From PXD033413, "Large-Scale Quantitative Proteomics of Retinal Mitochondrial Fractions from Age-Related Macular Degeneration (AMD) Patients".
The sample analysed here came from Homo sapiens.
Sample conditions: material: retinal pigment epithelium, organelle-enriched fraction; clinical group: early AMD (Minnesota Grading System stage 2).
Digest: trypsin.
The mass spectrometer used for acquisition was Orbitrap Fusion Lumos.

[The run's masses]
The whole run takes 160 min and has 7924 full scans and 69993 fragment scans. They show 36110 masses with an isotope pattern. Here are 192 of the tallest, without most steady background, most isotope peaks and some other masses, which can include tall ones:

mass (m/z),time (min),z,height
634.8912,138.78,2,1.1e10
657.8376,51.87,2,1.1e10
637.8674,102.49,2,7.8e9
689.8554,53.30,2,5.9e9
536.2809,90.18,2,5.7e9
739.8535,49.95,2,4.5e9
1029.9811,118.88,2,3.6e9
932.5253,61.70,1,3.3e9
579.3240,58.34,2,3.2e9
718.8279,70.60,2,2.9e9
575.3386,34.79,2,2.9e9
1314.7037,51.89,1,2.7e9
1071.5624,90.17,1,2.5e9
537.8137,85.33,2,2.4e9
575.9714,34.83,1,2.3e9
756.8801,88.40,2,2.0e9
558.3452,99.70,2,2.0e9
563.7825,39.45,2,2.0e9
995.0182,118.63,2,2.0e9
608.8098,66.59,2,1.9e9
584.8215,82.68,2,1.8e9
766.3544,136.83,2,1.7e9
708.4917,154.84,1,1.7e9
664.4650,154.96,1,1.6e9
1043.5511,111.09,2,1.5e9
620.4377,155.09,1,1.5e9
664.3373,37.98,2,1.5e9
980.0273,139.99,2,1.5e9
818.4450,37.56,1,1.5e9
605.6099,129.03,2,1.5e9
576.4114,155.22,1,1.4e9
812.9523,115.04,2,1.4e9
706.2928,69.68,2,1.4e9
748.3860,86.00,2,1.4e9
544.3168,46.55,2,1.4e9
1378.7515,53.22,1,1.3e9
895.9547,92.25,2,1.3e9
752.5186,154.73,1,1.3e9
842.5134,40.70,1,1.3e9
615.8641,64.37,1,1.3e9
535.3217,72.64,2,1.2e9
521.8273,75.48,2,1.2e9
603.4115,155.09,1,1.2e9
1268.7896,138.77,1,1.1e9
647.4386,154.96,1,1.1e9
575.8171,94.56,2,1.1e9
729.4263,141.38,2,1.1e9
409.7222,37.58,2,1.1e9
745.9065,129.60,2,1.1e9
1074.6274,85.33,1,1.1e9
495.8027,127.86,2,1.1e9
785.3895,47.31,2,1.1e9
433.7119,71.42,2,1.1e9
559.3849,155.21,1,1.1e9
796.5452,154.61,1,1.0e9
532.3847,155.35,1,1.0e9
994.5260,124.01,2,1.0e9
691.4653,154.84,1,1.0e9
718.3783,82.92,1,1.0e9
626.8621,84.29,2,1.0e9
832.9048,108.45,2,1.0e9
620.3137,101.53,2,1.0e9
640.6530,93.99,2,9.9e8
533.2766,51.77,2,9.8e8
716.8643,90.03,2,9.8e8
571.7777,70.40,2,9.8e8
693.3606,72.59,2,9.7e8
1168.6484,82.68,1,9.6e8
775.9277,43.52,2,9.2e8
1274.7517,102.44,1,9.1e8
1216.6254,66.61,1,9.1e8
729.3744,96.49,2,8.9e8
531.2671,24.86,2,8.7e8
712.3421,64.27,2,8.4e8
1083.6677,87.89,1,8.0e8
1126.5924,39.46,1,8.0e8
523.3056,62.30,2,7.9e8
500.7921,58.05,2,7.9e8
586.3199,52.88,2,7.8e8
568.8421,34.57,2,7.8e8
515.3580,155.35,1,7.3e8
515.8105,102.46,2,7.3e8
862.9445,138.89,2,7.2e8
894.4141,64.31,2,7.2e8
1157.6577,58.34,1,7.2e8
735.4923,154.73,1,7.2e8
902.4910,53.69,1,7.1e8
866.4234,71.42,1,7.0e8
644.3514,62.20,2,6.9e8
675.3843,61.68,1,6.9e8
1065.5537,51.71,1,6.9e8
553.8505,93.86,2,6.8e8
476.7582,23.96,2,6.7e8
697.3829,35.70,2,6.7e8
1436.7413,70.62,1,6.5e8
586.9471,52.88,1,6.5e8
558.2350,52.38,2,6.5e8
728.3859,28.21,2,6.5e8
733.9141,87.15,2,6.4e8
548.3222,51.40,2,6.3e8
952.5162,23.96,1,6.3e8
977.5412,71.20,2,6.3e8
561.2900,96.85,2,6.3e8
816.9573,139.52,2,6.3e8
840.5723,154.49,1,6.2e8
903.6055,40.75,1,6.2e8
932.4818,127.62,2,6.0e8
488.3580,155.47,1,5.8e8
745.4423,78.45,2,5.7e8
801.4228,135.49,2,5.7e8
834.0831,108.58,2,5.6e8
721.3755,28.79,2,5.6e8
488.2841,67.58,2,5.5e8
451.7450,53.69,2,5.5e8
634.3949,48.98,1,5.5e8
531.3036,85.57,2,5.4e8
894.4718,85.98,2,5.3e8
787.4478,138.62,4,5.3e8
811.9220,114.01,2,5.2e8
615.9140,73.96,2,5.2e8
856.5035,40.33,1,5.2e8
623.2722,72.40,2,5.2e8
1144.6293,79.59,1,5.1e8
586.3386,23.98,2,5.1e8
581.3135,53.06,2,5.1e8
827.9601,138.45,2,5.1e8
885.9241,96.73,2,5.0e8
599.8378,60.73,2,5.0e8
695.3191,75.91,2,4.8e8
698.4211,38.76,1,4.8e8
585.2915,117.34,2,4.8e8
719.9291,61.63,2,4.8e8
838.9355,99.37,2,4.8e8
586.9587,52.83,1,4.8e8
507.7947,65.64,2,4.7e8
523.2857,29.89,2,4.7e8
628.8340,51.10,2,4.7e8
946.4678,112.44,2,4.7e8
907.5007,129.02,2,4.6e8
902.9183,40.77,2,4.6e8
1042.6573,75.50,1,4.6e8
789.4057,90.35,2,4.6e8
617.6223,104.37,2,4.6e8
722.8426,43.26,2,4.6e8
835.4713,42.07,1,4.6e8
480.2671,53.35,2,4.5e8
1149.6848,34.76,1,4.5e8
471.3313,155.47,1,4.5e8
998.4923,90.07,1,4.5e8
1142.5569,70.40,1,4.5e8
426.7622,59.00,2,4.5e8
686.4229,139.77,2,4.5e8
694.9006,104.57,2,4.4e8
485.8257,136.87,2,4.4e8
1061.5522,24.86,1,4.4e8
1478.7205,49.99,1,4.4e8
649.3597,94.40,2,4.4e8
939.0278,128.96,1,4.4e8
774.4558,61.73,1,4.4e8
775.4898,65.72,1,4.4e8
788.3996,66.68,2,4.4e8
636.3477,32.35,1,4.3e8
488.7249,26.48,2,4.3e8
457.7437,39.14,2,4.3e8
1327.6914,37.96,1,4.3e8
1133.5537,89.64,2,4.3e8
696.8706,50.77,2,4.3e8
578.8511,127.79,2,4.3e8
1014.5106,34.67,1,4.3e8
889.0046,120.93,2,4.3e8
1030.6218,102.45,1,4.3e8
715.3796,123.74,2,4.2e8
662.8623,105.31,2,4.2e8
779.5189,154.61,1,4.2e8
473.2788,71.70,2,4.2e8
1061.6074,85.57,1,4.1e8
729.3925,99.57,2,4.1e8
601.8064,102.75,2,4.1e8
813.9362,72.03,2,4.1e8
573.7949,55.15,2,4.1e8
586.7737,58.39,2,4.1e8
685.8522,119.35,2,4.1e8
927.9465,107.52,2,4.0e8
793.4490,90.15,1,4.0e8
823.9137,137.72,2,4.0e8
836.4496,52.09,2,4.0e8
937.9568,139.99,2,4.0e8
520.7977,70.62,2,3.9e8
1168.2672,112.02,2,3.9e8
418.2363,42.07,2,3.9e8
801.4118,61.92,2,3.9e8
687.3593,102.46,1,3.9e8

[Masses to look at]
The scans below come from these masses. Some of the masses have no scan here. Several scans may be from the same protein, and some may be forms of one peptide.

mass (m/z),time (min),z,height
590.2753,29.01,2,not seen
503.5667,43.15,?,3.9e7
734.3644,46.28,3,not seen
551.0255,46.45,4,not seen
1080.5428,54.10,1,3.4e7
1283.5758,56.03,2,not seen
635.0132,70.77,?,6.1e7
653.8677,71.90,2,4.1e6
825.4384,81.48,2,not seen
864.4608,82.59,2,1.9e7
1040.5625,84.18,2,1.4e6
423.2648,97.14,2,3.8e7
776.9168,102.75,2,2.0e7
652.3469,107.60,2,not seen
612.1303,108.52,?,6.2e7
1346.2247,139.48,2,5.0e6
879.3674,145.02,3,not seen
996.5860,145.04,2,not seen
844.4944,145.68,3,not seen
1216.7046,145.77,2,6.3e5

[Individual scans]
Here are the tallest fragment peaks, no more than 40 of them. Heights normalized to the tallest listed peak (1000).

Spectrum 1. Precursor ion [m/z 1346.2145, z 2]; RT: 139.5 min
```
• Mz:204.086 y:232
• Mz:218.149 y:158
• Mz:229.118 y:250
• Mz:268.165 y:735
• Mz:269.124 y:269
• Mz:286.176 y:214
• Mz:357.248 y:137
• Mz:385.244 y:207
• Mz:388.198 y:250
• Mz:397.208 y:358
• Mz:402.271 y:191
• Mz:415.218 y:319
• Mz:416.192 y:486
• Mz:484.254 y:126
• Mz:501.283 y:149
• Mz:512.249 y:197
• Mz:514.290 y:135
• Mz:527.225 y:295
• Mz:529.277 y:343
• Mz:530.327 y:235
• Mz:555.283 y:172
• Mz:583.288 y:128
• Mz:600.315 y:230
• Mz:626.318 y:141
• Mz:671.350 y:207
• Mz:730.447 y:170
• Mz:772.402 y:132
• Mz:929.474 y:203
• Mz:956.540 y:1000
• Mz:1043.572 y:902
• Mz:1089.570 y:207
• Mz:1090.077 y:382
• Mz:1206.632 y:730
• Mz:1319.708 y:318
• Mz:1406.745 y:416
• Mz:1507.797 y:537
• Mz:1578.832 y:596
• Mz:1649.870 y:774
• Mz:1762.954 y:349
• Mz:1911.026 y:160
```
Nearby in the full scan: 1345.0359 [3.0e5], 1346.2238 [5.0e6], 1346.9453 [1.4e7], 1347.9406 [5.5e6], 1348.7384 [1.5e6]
Assigned peaks: 218.15 is y2, 229.12 is internal VE, 268.17 is b3-H2O, 269.12 is internal PGN, 286.18 is b3, 357.25 is a4, 385.24 is b4, 402.27 is y4, 415.22 is internal SVVE, 416.19 is internal PGNF, 514.29 is b5, 529.28 is internal PGNFI, 530.33 is y5, 600.32 is internal PGNFIA, 730.45 is y7, 929.47 is b9, 956.54 is y9, 1043.57 is y10, 1089.57 is y21++, 1090.08 is y21++ iso1, 1206.63 is y11, 1319.71 is y12, 1406.75 is y13, 1507.80 is y14, 1578.83 is y15, 1649.87 is y16, 1762.95 is y17
Shortlist: {"VSVVEPGNFIAATSLYSPESIQAIAK": "confident"}

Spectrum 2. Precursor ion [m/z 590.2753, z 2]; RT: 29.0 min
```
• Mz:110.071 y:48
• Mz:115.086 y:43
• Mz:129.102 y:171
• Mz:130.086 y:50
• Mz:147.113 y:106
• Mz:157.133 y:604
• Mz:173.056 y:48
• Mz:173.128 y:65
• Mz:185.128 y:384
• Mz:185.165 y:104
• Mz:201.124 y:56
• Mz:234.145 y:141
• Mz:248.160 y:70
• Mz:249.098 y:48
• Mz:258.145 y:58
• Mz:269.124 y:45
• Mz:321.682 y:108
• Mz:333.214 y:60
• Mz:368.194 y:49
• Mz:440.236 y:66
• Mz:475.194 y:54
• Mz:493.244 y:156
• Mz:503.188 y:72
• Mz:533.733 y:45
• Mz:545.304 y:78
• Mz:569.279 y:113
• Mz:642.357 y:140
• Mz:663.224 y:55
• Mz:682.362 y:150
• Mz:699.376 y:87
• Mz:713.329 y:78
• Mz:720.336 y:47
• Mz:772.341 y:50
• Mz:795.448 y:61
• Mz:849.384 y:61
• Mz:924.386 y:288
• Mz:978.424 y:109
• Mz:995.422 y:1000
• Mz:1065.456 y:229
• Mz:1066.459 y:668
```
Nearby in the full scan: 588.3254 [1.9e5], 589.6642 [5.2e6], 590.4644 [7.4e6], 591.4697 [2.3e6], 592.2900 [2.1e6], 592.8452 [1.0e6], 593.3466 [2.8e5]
Assigned peaks: 129.10 is y1-H2O, 130.09 is y1-NH3, 147.11 is y1, 157.13 is a2, 185.13 is b2, 234.15 is y2, 333.21 is y3, 493.24 is y4, 533.73 is y11++, 713.33 is y6, 924.39 is y9, 995.42 is y10, 1066.46 is y11
Shortlist: {"LAAN[-17.0265]GGGYC[+57.0215]VSK": "leaning"}

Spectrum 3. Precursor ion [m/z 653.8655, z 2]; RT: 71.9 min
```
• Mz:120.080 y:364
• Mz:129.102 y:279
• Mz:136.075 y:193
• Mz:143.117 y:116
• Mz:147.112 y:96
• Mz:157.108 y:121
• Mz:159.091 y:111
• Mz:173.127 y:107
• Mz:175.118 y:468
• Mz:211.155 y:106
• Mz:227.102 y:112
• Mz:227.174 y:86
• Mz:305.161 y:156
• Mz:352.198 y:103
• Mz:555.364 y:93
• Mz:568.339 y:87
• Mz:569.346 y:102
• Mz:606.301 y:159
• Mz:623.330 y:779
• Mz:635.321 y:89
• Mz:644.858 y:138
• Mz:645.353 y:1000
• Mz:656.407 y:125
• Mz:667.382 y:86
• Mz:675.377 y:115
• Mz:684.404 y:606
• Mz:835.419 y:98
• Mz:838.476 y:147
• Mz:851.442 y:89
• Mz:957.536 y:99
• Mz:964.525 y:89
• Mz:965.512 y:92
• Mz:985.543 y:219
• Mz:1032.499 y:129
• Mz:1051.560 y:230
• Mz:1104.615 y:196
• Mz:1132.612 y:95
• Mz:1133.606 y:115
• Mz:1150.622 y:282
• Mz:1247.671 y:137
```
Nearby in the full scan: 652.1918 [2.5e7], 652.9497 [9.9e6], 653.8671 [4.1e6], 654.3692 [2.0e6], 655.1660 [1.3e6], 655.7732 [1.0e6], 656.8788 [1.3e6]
Assigned peaks: 120.08 is imm. F, 157.11 is y1-H2O, 175.12 is y1, 227.10 is internal EP, 305.16 is y2-NH3, 555.36 is b5, 606.30 is y5-NH3, 623.33 is y5, 644.86 is p-H2O++, 645.35 is p-NH3++, 656.41 is a6, 667.38 is b6-NH3, 684.40 is b6, 838.48 is b8, 851.44 is y7, 964.53 is y8, 985.54 is b9, 1051.56 is y9, 1104.62 is a10, 1132.61 is b10, 1133.61 is y10-NH3, 1150.62 is y10
Shortlist: {"RVSIVEPGFFR": "confident"}

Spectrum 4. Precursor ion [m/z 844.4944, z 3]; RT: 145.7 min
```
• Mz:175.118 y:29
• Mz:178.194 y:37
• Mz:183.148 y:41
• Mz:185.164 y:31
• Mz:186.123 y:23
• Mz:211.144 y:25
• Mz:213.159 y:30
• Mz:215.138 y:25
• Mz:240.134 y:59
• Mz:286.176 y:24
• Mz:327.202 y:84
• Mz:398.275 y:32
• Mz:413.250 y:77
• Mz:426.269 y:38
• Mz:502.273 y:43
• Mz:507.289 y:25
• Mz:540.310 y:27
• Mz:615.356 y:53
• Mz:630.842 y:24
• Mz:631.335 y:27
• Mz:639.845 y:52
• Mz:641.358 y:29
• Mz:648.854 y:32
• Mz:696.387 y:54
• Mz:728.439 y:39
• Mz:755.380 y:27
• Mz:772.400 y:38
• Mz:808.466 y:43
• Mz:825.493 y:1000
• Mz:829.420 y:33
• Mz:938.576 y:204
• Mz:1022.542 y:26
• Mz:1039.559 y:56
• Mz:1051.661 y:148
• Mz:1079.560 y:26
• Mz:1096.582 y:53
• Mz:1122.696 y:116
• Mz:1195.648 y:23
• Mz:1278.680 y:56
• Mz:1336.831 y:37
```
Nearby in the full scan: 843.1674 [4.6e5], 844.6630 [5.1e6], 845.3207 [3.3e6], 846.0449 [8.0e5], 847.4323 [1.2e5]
Assigned peaks: 175.12 is y1, 183.15 is internal PI-CO, 185.16 is a2, 211.14 is internal PI, 213.16 is b2, 215.14 is internal TL, 286.18 is internal TLA, 327.20 is b3, 398.28 is a4, 413.25 is y7++, 426.27 is b4, 502.27 is y4, 540.31 is b5, 615.36 is y5, 641.36 is b6, 728.44 is y6, 755.38 is b7-NH3, 772.40 is b7, 808.47 is y7-NH3, 825.49 is y7, 829.42 is b8, 938.58 is y8, 1039.56 is b10, 1051.66 is y9, 1079.56 is b11-NH3, 1096.58 is b11, 1122.70 is y10, 1195.65 is b12, 1278.68 is b13-H2O, 1336.83 is y12
Shortlist: {"VLNVNTMGPIGVTLALLPLLQQAR": "confident"}

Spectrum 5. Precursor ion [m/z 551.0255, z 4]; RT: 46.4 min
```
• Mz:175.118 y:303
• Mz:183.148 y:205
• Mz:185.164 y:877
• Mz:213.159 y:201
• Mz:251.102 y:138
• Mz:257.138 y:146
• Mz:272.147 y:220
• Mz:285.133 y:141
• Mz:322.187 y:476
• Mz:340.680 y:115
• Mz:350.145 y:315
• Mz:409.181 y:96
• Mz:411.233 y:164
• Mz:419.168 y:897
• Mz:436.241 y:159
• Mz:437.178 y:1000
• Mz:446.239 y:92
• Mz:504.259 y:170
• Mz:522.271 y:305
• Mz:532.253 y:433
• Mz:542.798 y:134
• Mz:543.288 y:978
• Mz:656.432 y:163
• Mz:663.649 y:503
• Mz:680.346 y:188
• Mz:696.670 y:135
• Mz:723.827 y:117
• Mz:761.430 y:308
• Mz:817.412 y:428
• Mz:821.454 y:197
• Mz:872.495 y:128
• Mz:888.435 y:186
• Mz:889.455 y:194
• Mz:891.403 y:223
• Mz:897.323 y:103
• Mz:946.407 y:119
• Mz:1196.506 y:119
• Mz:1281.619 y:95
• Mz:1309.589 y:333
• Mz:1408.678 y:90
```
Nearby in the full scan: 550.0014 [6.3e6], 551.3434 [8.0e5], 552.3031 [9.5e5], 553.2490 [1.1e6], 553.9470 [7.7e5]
Assigned peaks: 175.12 is y1, 185.16 is a2, 213.16 is b2, 272.15 is y5++, 340.68 is y6++, 446.24 is y4, 522.27 is y9++, 543.29 is y5, 663.65 is y17+++, 680.35 is y6, 696.67 is y18+++, 1408.68 is b12
Shortlist: {"LVSSLREEDEYSIHPPSSR": "fairly confident"}

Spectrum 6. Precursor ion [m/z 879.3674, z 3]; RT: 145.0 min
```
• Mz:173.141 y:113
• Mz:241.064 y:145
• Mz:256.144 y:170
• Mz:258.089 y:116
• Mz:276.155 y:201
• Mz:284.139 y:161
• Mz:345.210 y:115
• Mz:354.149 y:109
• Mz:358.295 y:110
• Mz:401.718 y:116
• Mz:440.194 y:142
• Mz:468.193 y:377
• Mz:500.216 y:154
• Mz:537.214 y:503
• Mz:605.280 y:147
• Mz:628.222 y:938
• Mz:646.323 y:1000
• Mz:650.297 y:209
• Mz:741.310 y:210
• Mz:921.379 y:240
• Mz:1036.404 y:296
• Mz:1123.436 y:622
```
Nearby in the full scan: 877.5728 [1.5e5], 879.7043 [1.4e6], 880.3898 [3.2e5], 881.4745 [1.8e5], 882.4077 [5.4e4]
Assigned peaks: 241.06 is b2, 256.14 is internal PW-CO, 258.09 is internal PC[+57.0215], 276.16 is y2, 284.14 is internal PW, 354.15 is b3, 440.19 is a4, 468.19 is b4, 500.22 is internal PC[+57.0215]IE, 628.22 is b5, 646.32 is y5, 741.31 is b6, 921.38 is y7, 1036.40 is y8, 1123.44 is y9
Shortlist: {"C[+39.9949]PINC[+57.0215]LLGDFGPWSDC[+57.0215]DPC[+57.0215]IEK": "tentative"}

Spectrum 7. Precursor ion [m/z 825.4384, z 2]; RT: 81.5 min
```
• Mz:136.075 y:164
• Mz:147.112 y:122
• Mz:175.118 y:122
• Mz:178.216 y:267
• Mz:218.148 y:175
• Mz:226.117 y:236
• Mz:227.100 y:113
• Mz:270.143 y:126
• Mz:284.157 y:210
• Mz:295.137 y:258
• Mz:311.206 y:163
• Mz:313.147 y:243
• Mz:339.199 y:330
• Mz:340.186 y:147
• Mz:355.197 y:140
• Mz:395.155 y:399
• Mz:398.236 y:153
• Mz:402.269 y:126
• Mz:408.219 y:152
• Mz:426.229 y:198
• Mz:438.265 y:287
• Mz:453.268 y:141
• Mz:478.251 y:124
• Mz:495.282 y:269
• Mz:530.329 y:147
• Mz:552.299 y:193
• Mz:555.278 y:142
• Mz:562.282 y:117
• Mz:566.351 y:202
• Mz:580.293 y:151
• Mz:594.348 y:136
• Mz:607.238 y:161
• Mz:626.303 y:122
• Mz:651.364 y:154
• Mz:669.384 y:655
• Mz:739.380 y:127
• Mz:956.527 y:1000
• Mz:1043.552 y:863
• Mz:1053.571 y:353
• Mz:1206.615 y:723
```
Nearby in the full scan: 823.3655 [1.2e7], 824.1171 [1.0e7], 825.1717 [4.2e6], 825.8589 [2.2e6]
Compared with scan 1, the neutral mass is about 1041.55 Da lighter. Shared peaks include scan 1's y2, y4, y5, y9, y10 and y11.
Assigned peaks: 136.08 is imm. Y, 147.11 is y1, 218.15 is y2, 226.12 is b3-H2O, 313.15 is b4-H2O, 402.27 is y4, 426.23 is b5-H2O, 530.33 is y5, 651.36 is y12-H2O++, 956.53 is y9, 1043.55 is y10, 1206.62 is y11
Shortlist: {"AATSLYSPESIQAIAK": "fairly confident"}

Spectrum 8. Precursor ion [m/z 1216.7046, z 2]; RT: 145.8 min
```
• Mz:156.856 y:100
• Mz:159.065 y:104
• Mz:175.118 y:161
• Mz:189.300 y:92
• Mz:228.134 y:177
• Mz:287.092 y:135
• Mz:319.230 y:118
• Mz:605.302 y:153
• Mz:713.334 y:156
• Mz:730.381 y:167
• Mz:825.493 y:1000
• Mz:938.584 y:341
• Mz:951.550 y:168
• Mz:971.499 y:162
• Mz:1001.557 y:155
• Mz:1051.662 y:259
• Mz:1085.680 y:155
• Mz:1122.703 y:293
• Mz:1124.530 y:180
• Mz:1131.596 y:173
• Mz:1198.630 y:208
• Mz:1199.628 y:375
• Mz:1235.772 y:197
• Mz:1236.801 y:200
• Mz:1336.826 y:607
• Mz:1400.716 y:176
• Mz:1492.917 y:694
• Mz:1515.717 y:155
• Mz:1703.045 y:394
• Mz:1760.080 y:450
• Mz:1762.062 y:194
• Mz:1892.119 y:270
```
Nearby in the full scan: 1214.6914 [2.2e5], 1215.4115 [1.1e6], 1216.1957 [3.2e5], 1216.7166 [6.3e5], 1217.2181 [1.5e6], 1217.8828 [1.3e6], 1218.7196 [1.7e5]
Compared with scan 4, this peptide measures about 99.07 Da lighter. Shared peaks include scan 4's y1, y7, y8, y9, y10 and y12. Shifted by that mass: scan 4's b3 to 228.13 (b2 here).
Assigned peaks: 175.12 is y1, 228.13 is b2, 713.33 is b7-NH3, 825.49 is y7, 938.58 is y8, 1051.66 is y9, 1122.70 is y10, 1235.77 is y11, 1336.83 is y12, 1492.92 is y14, 1703.05 is y16, 1760.08 is y17
Shortlist: {"LNVNTMGPIGVTLALLPLLQQAR": "confident"}

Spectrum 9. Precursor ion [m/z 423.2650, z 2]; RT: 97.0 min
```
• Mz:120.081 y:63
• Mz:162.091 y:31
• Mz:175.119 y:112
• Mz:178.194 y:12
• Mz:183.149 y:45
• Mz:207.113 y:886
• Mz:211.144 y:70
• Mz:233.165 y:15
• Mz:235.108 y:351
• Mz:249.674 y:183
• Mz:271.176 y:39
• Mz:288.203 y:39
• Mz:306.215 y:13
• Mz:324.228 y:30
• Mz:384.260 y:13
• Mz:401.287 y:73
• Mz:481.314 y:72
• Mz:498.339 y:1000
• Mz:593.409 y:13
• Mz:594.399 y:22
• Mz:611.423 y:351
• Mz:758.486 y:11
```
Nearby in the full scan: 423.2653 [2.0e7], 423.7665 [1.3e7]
Assigned peaks: 120.08 is imm. F, 175.12 is y1, 183.15 is internal LP-CO, 207.11 is a2, 211.14 is internal LP, 235.11 is b2, 249.67 is y4++, 271.18 is y2-NH3, 288.20 is y2, 306.22 is y5++, 324.23 is internal LPL, 384.26 is y3-NH3, 401.29 is y3, 481.31 is y4-NH3, 498.34 is y4, 594.40 is y5-NH3, 611.42 is y5, 758.49 is y6
Shortlist: {"SFLPLIR": "tentative", "SFIPLLR": "tentative", "SFLPILR": "doubtful"}
These differ only by I and L, which have the same mass.

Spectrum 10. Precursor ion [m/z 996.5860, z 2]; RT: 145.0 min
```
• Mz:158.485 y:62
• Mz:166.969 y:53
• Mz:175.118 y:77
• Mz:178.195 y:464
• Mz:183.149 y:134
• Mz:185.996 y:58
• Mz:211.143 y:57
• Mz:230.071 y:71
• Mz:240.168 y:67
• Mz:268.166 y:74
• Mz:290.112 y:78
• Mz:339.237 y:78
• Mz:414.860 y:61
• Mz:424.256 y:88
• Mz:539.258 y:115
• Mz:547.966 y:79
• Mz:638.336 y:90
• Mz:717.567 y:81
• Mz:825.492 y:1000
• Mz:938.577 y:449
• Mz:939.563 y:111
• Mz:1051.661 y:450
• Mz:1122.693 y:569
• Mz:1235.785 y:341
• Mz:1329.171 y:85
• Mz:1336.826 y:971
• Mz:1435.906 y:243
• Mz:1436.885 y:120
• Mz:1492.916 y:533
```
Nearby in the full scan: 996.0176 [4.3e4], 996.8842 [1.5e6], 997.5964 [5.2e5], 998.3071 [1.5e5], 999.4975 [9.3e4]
Against scan 8, this peptide measures about 440.24 Da lighter. Shared peaks include scan 8's y1, y7, y8, y9, y10, y11, y12 and y14.
Assigned peaks: 175.12 is y1, 183.15 is internal PI-CO, 211.14 is internal PI, 268.17 is internal GPI, 290.11 is b3, 539.26 is b6-H2O, 638.34 is b7-H2O, 825.49 is y7, 938.58 is y8, 1051.66 is y9, 1122.69 is y10, 1235.79 is y11, 1336.83 is y12, 1435.91 is y13, 1492.92 is y14
Shortlist: {"TMGPIGVTLALLPLLQQAR": "confident"}

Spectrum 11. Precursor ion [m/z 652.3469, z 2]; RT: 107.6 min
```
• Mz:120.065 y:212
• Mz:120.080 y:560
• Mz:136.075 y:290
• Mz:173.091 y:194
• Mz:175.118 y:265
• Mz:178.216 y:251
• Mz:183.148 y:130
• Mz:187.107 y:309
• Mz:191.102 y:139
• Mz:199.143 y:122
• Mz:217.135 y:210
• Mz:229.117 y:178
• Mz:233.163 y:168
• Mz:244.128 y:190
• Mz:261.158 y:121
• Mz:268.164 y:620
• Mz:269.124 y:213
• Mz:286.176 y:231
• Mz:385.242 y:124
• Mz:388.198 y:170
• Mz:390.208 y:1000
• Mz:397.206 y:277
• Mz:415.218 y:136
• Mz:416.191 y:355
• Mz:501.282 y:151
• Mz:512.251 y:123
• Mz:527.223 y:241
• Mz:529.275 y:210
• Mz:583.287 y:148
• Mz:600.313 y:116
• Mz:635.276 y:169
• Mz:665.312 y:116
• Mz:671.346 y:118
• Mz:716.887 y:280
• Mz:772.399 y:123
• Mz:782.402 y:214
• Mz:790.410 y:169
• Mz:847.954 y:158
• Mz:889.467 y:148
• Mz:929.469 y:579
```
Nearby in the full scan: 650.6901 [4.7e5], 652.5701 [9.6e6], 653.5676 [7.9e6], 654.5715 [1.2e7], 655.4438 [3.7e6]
Relative to scan 1, this peptide measures about 1387.74 Da lighter. The peaks in common include that scan's b3, b4 and b9. Shifted by that mass: that scan's y14 to 120.07 (y1 here), y15 to 191.10 (y2 here).
Assigned peaks: 120.07 is y1, 120.08 is imm. F, 173.09 is y2-H2O, 187.11 is b2, 191.10 is y2, 244.13 is y3-H2O, 268.16 is b3-H2O, 269.12 is internal PGN, 286.18 is b3, 385.24 is b4, 415.22 is internal SVVE, 416.19 is internal PGNF, 529.28 is internal PGNFI, 600.31 is internal PGNFIA, 772.40 is y8-H2O, 782.40 is b8, 790.41 is y8, 929.47 is b9
Shortlist: {"VSVVEPGNFIAAT": "confident"}

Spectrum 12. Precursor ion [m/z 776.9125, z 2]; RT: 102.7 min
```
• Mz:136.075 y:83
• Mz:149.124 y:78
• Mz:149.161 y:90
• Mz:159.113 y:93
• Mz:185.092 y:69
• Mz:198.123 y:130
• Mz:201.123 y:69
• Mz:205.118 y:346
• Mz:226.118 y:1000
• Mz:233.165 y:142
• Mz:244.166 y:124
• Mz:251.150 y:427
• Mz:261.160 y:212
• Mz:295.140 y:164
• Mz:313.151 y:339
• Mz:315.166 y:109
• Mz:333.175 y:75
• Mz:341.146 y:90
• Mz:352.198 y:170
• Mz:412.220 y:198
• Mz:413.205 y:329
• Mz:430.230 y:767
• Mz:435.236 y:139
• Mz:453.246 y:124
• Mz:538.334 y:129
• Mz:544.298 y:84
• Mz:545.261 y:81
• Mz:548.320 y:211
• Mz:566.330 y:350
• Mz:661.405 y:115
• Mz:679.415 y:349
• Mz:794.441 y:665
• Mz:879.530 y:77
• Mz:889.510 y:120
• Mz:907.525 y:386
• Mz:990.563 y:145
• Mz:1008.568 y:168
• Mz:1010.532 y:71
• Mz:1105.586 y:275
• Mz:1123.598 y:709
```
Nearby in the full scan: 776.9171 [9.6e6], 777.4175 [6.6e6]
Assigned peaks: 198.12 is internal PQ-CO, 205.12 is y2, 226.12 is internal PQ, 251.15 is b2, 295.14 is internal PQS-H2O, 313.15 is internal PQS, 315.17 is y3-H2O, 333.18 is y3, 341.15 is internal DPQ, 352.20 is b3, 412.22 is y4-H2O, 413.21 is y4-NH3, 430.23 is y4, 435.24 is b4-H2O, 453.25 is b4, 538.33 is a5, 545.26 is y5, 548.32 is b5-H2O, 566.33 is b5, 661.41 is b6-H2O, 679.42 is b6, 794.44 is b7, 879.53 is a8, 889.51 is b8-H2O, 907.53 is b8, 990.56 is b9-H2O, 1008.57 is b9, 1105.59 is b10-H2O, 1123.60 is b10
Shortlist: {"LHTTLLDITDPQSV": "confident"}

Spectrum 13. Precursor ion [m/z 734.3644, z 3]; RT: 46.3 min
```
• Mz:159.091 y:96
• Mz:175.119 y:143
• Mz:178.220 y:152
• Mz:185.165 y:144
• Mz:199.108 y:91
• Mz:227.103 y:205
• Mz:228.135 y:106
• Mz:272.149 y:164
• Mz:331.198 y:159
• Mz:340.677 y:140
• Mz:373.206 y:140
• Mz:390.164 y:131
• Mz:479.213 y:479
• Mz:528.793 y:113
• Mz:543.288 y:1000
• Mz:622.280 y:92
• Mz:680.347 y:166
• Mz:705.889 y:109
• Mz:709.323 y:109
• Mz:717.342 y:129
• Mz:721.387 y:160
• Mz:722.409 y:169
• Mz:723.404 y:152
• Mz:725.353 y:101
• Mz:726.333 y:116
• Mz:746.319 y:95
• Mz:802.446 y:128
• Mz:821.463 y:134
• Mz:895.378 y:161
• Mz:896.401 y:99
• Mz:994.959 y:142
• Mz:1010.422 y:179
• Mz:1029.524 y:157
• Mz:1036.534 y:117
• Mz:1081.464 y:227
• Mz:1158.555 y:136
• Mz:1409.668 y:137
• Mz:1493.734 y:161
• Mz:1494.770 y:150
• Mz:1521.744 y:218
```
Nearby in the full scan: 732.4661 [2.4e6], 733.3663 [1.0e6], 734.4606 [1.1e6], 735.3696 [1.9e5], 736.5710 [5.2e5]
Same neutral mass as scan 5, in a different charge state and at about the same time. Shared peaks include scan 5's y1, y5, y5++, y6 and y6++.
Assigned peaks: 175.12 is y1, 185.17 is a2, 272.15 is y5++, 340.68 is y6++, 543.29 is y5, 680.35 is y6, 994.96 is y17++, 1029.52 is b9, 1158.56 is b10, 1521.74 is b13
Shortlist: {"LVSSLREEDEYSIHPPSSR": "fairly confident"}

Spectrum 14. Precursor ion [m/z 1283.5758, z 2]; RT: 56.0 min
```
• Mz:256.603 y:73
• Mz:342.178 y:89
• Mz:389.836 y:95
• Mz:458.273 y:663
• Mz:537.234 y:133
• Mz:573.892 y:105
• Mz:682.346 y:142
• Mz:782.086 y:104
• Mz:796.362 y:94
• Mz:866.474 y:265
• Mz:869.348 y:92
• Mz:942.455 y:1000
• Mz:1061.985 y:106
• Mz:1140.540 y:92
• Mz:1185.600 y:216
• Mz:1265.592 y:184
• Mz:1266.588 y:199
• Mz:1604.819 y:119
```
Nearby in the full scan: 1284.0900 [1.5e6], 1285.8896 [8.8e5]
Assigned peaks: 458.27 is y4, 866.47 is y8, 869.35 is b8, 1061.99 is y18++, 1140.54 is y10
Shortlist: {"GTQGVHC[+57.0215]EINVDDC[+57.0215]NPPVDPVSR picked at isotope +1": "tentative"}

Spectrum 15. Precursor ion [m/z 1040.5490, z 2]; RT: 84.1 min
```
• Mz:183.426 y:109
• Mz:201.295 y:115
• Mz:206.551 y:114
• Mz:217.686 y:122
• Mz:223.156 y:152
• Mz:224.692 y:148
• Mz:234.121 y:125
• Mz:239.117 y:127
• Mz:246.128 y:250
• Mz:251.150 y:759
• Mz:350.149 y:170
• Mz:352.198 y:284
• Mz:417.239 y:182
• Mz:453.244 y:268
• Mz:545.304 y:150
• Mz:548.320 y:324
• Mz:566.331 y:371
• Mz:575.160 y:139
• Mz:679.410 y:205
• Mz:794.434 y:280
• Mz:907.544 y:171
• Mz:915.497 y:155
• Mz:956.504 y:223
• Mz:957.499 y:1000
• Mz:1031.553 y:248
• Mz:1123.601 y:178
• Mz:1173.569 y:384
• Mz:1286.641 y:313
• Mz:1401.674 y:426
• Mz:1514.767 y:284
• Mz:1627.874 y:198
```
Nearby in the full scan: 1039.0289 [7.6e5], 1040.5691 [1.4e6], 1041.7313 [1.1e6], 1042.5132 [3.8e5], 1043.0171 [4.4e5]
Compared with scan 12, this peptide measures about 527.27 Da heavier. Recurring here: that scan's b2, b3, b4, b5, b6, b7 and b10. Shifted by that mass: scan 12's y4 to 957.50 (y9 here).
Assigned peaks: 223.16 is a2, 251.15 is b2, 352.20 is b3, 417.24 is y4, 453.24 is b4, 545.30 is y5, 548.32 is b5-H2O, 566.33 is b5, 679.41 is b6, 794.43 is b7, 957.50 is y9, 1031.55 is p-H2O++, 1123.60 is b10, 1173.57 is y11, 1286.64 is y12, 1401.67 is y13, 1514.77 is y14, 1627.87 is y15
Shortlist: {"LHTTLLDITDPQ[+0.9840]SVQQAAK": "fairly confident", "LHTTLLDITDPQSVQ[+0.9840]QAAK": "doubtful"}
These differ only in where the modification sits.

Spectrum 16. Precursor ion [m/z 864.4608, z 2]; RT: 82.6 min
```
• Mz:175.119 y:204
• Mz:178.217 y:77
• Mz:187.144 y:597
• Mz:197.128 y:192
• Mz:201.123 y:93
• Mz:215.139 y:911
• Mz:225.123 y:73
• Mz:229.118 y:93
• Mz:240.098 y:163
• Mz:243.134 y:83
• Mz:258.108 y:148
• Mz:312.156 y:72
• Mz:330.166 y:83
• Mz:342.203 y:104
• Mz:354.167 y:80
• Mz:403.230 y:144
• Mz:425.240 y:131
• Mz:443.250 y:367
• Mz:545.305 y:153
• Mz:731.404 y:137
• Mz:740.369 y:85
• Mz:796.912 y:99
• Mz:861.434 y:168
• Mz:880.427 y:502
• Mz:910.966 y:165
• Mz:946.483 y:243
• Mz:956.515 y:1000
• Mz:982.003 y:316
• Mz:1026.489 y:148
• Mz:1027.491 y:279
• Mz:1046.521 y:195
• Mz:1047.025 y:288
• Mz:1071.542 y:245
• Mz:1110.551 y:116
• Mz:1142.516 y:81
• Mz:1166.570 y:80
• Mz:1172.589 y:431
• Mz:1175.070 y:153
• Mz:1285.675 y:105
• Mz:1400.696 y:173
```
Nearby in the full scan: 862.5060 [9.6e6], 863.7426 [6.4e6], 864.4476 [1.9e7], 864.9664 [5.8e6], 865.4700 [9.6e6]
Assigned peaks: 187.14 is a2, 197.13 is b2-H2O, 201.12 is y2-NH3, 215.14 is b2, 229.12 is internal LD, 312.16 is internal DIT-H2O, 330.17 is internal DIT, 342.20 is internal LLD, 425.24 is b4-H2O, 443.25 is b4, 545.31 is y5, 731.40 is y7, 956.52 is y9, 1071.54 is y10, 1172.59 is y11, 1285.68 is y12, 1400.70 is y13
Shortlist: {"TLLDITDPQSVQQAAK": "confident"}

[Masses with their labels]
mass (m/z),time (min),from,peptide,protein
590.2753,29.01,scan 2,LAAN[-17.0265]GGGYC[+57.0215]VSK (uncertain),"RDH5, if the peptide is right"
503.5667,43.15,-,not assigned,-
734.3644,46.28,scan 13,LVSSLREEDEYSIHPPSSR,PEX12
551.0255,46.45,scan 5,LVSSLREEDEYSIHPPSSR,PEX12
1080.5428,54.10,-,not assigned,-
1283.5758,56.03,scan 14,GTQGVHC[+57.0215]EINVDDC[+57.0215]NPPVDPVSR picked at isotope +1 (uncertain),"NOTCH1, if the peptide is right"
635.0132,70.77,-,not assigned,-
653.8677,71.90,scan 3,RVSIVEPGFFR,RDH5
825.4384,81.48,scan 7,AATSLYSPESIQAIAK,BDH1
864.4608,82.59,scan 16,TLLDITDPQSVQQAAK,RDH5
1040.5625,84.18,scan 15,LHTTLLDITDPQ[+0.9840]SVQQAAK (site uncertain),RDH5
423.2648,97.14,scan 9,SFLPLIR (I or L uncertain),BDH1 (or a close relative)
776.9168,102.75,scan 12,LHTTLLDITDPQSV,RDH5
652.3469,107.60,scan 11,VSVVEPGNFIAAT,BDH1
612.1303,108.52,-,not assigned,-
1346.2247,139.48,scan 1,VSVVEPGNFIAATSLYSPESIQAIAK,BDH1
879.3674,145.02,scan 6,C[+39.9949]PINC[+57.0215]LLGDFGPWSDC[+57.0215]DPC[+57.0215]IEK (only a guess),"C6, if the peptide is right"
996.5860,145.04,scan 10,TMGPIGVTLALLPLLQQAR,RDH5
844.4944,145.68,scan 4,VLNVNTMGPIGVTLALLPLLQQAR,RDH5
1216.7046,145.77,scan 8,LNVNTMGPIGVTLALLPLLQQAR,RDH5

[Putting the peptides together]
- Scans 1, 7, 9 and 11: 4 peptides of D-beta-hydroxybutyrate dehydrogenase, mitochondrial (BDH1, Q02338). These scans cover residues 178-184 and 233-258 of its 343 residues. 1 of the peptides could also come from a close relative.
- Scans 3, 4, 8, 10, 12, 15 and 16: 7 peptides of Retinol dehydrogenase 5 (RDH5, Q92781). These scans cover residues 76-94, 132-155 and 199-209 of its 318 residues. Scan 2 may belong here too.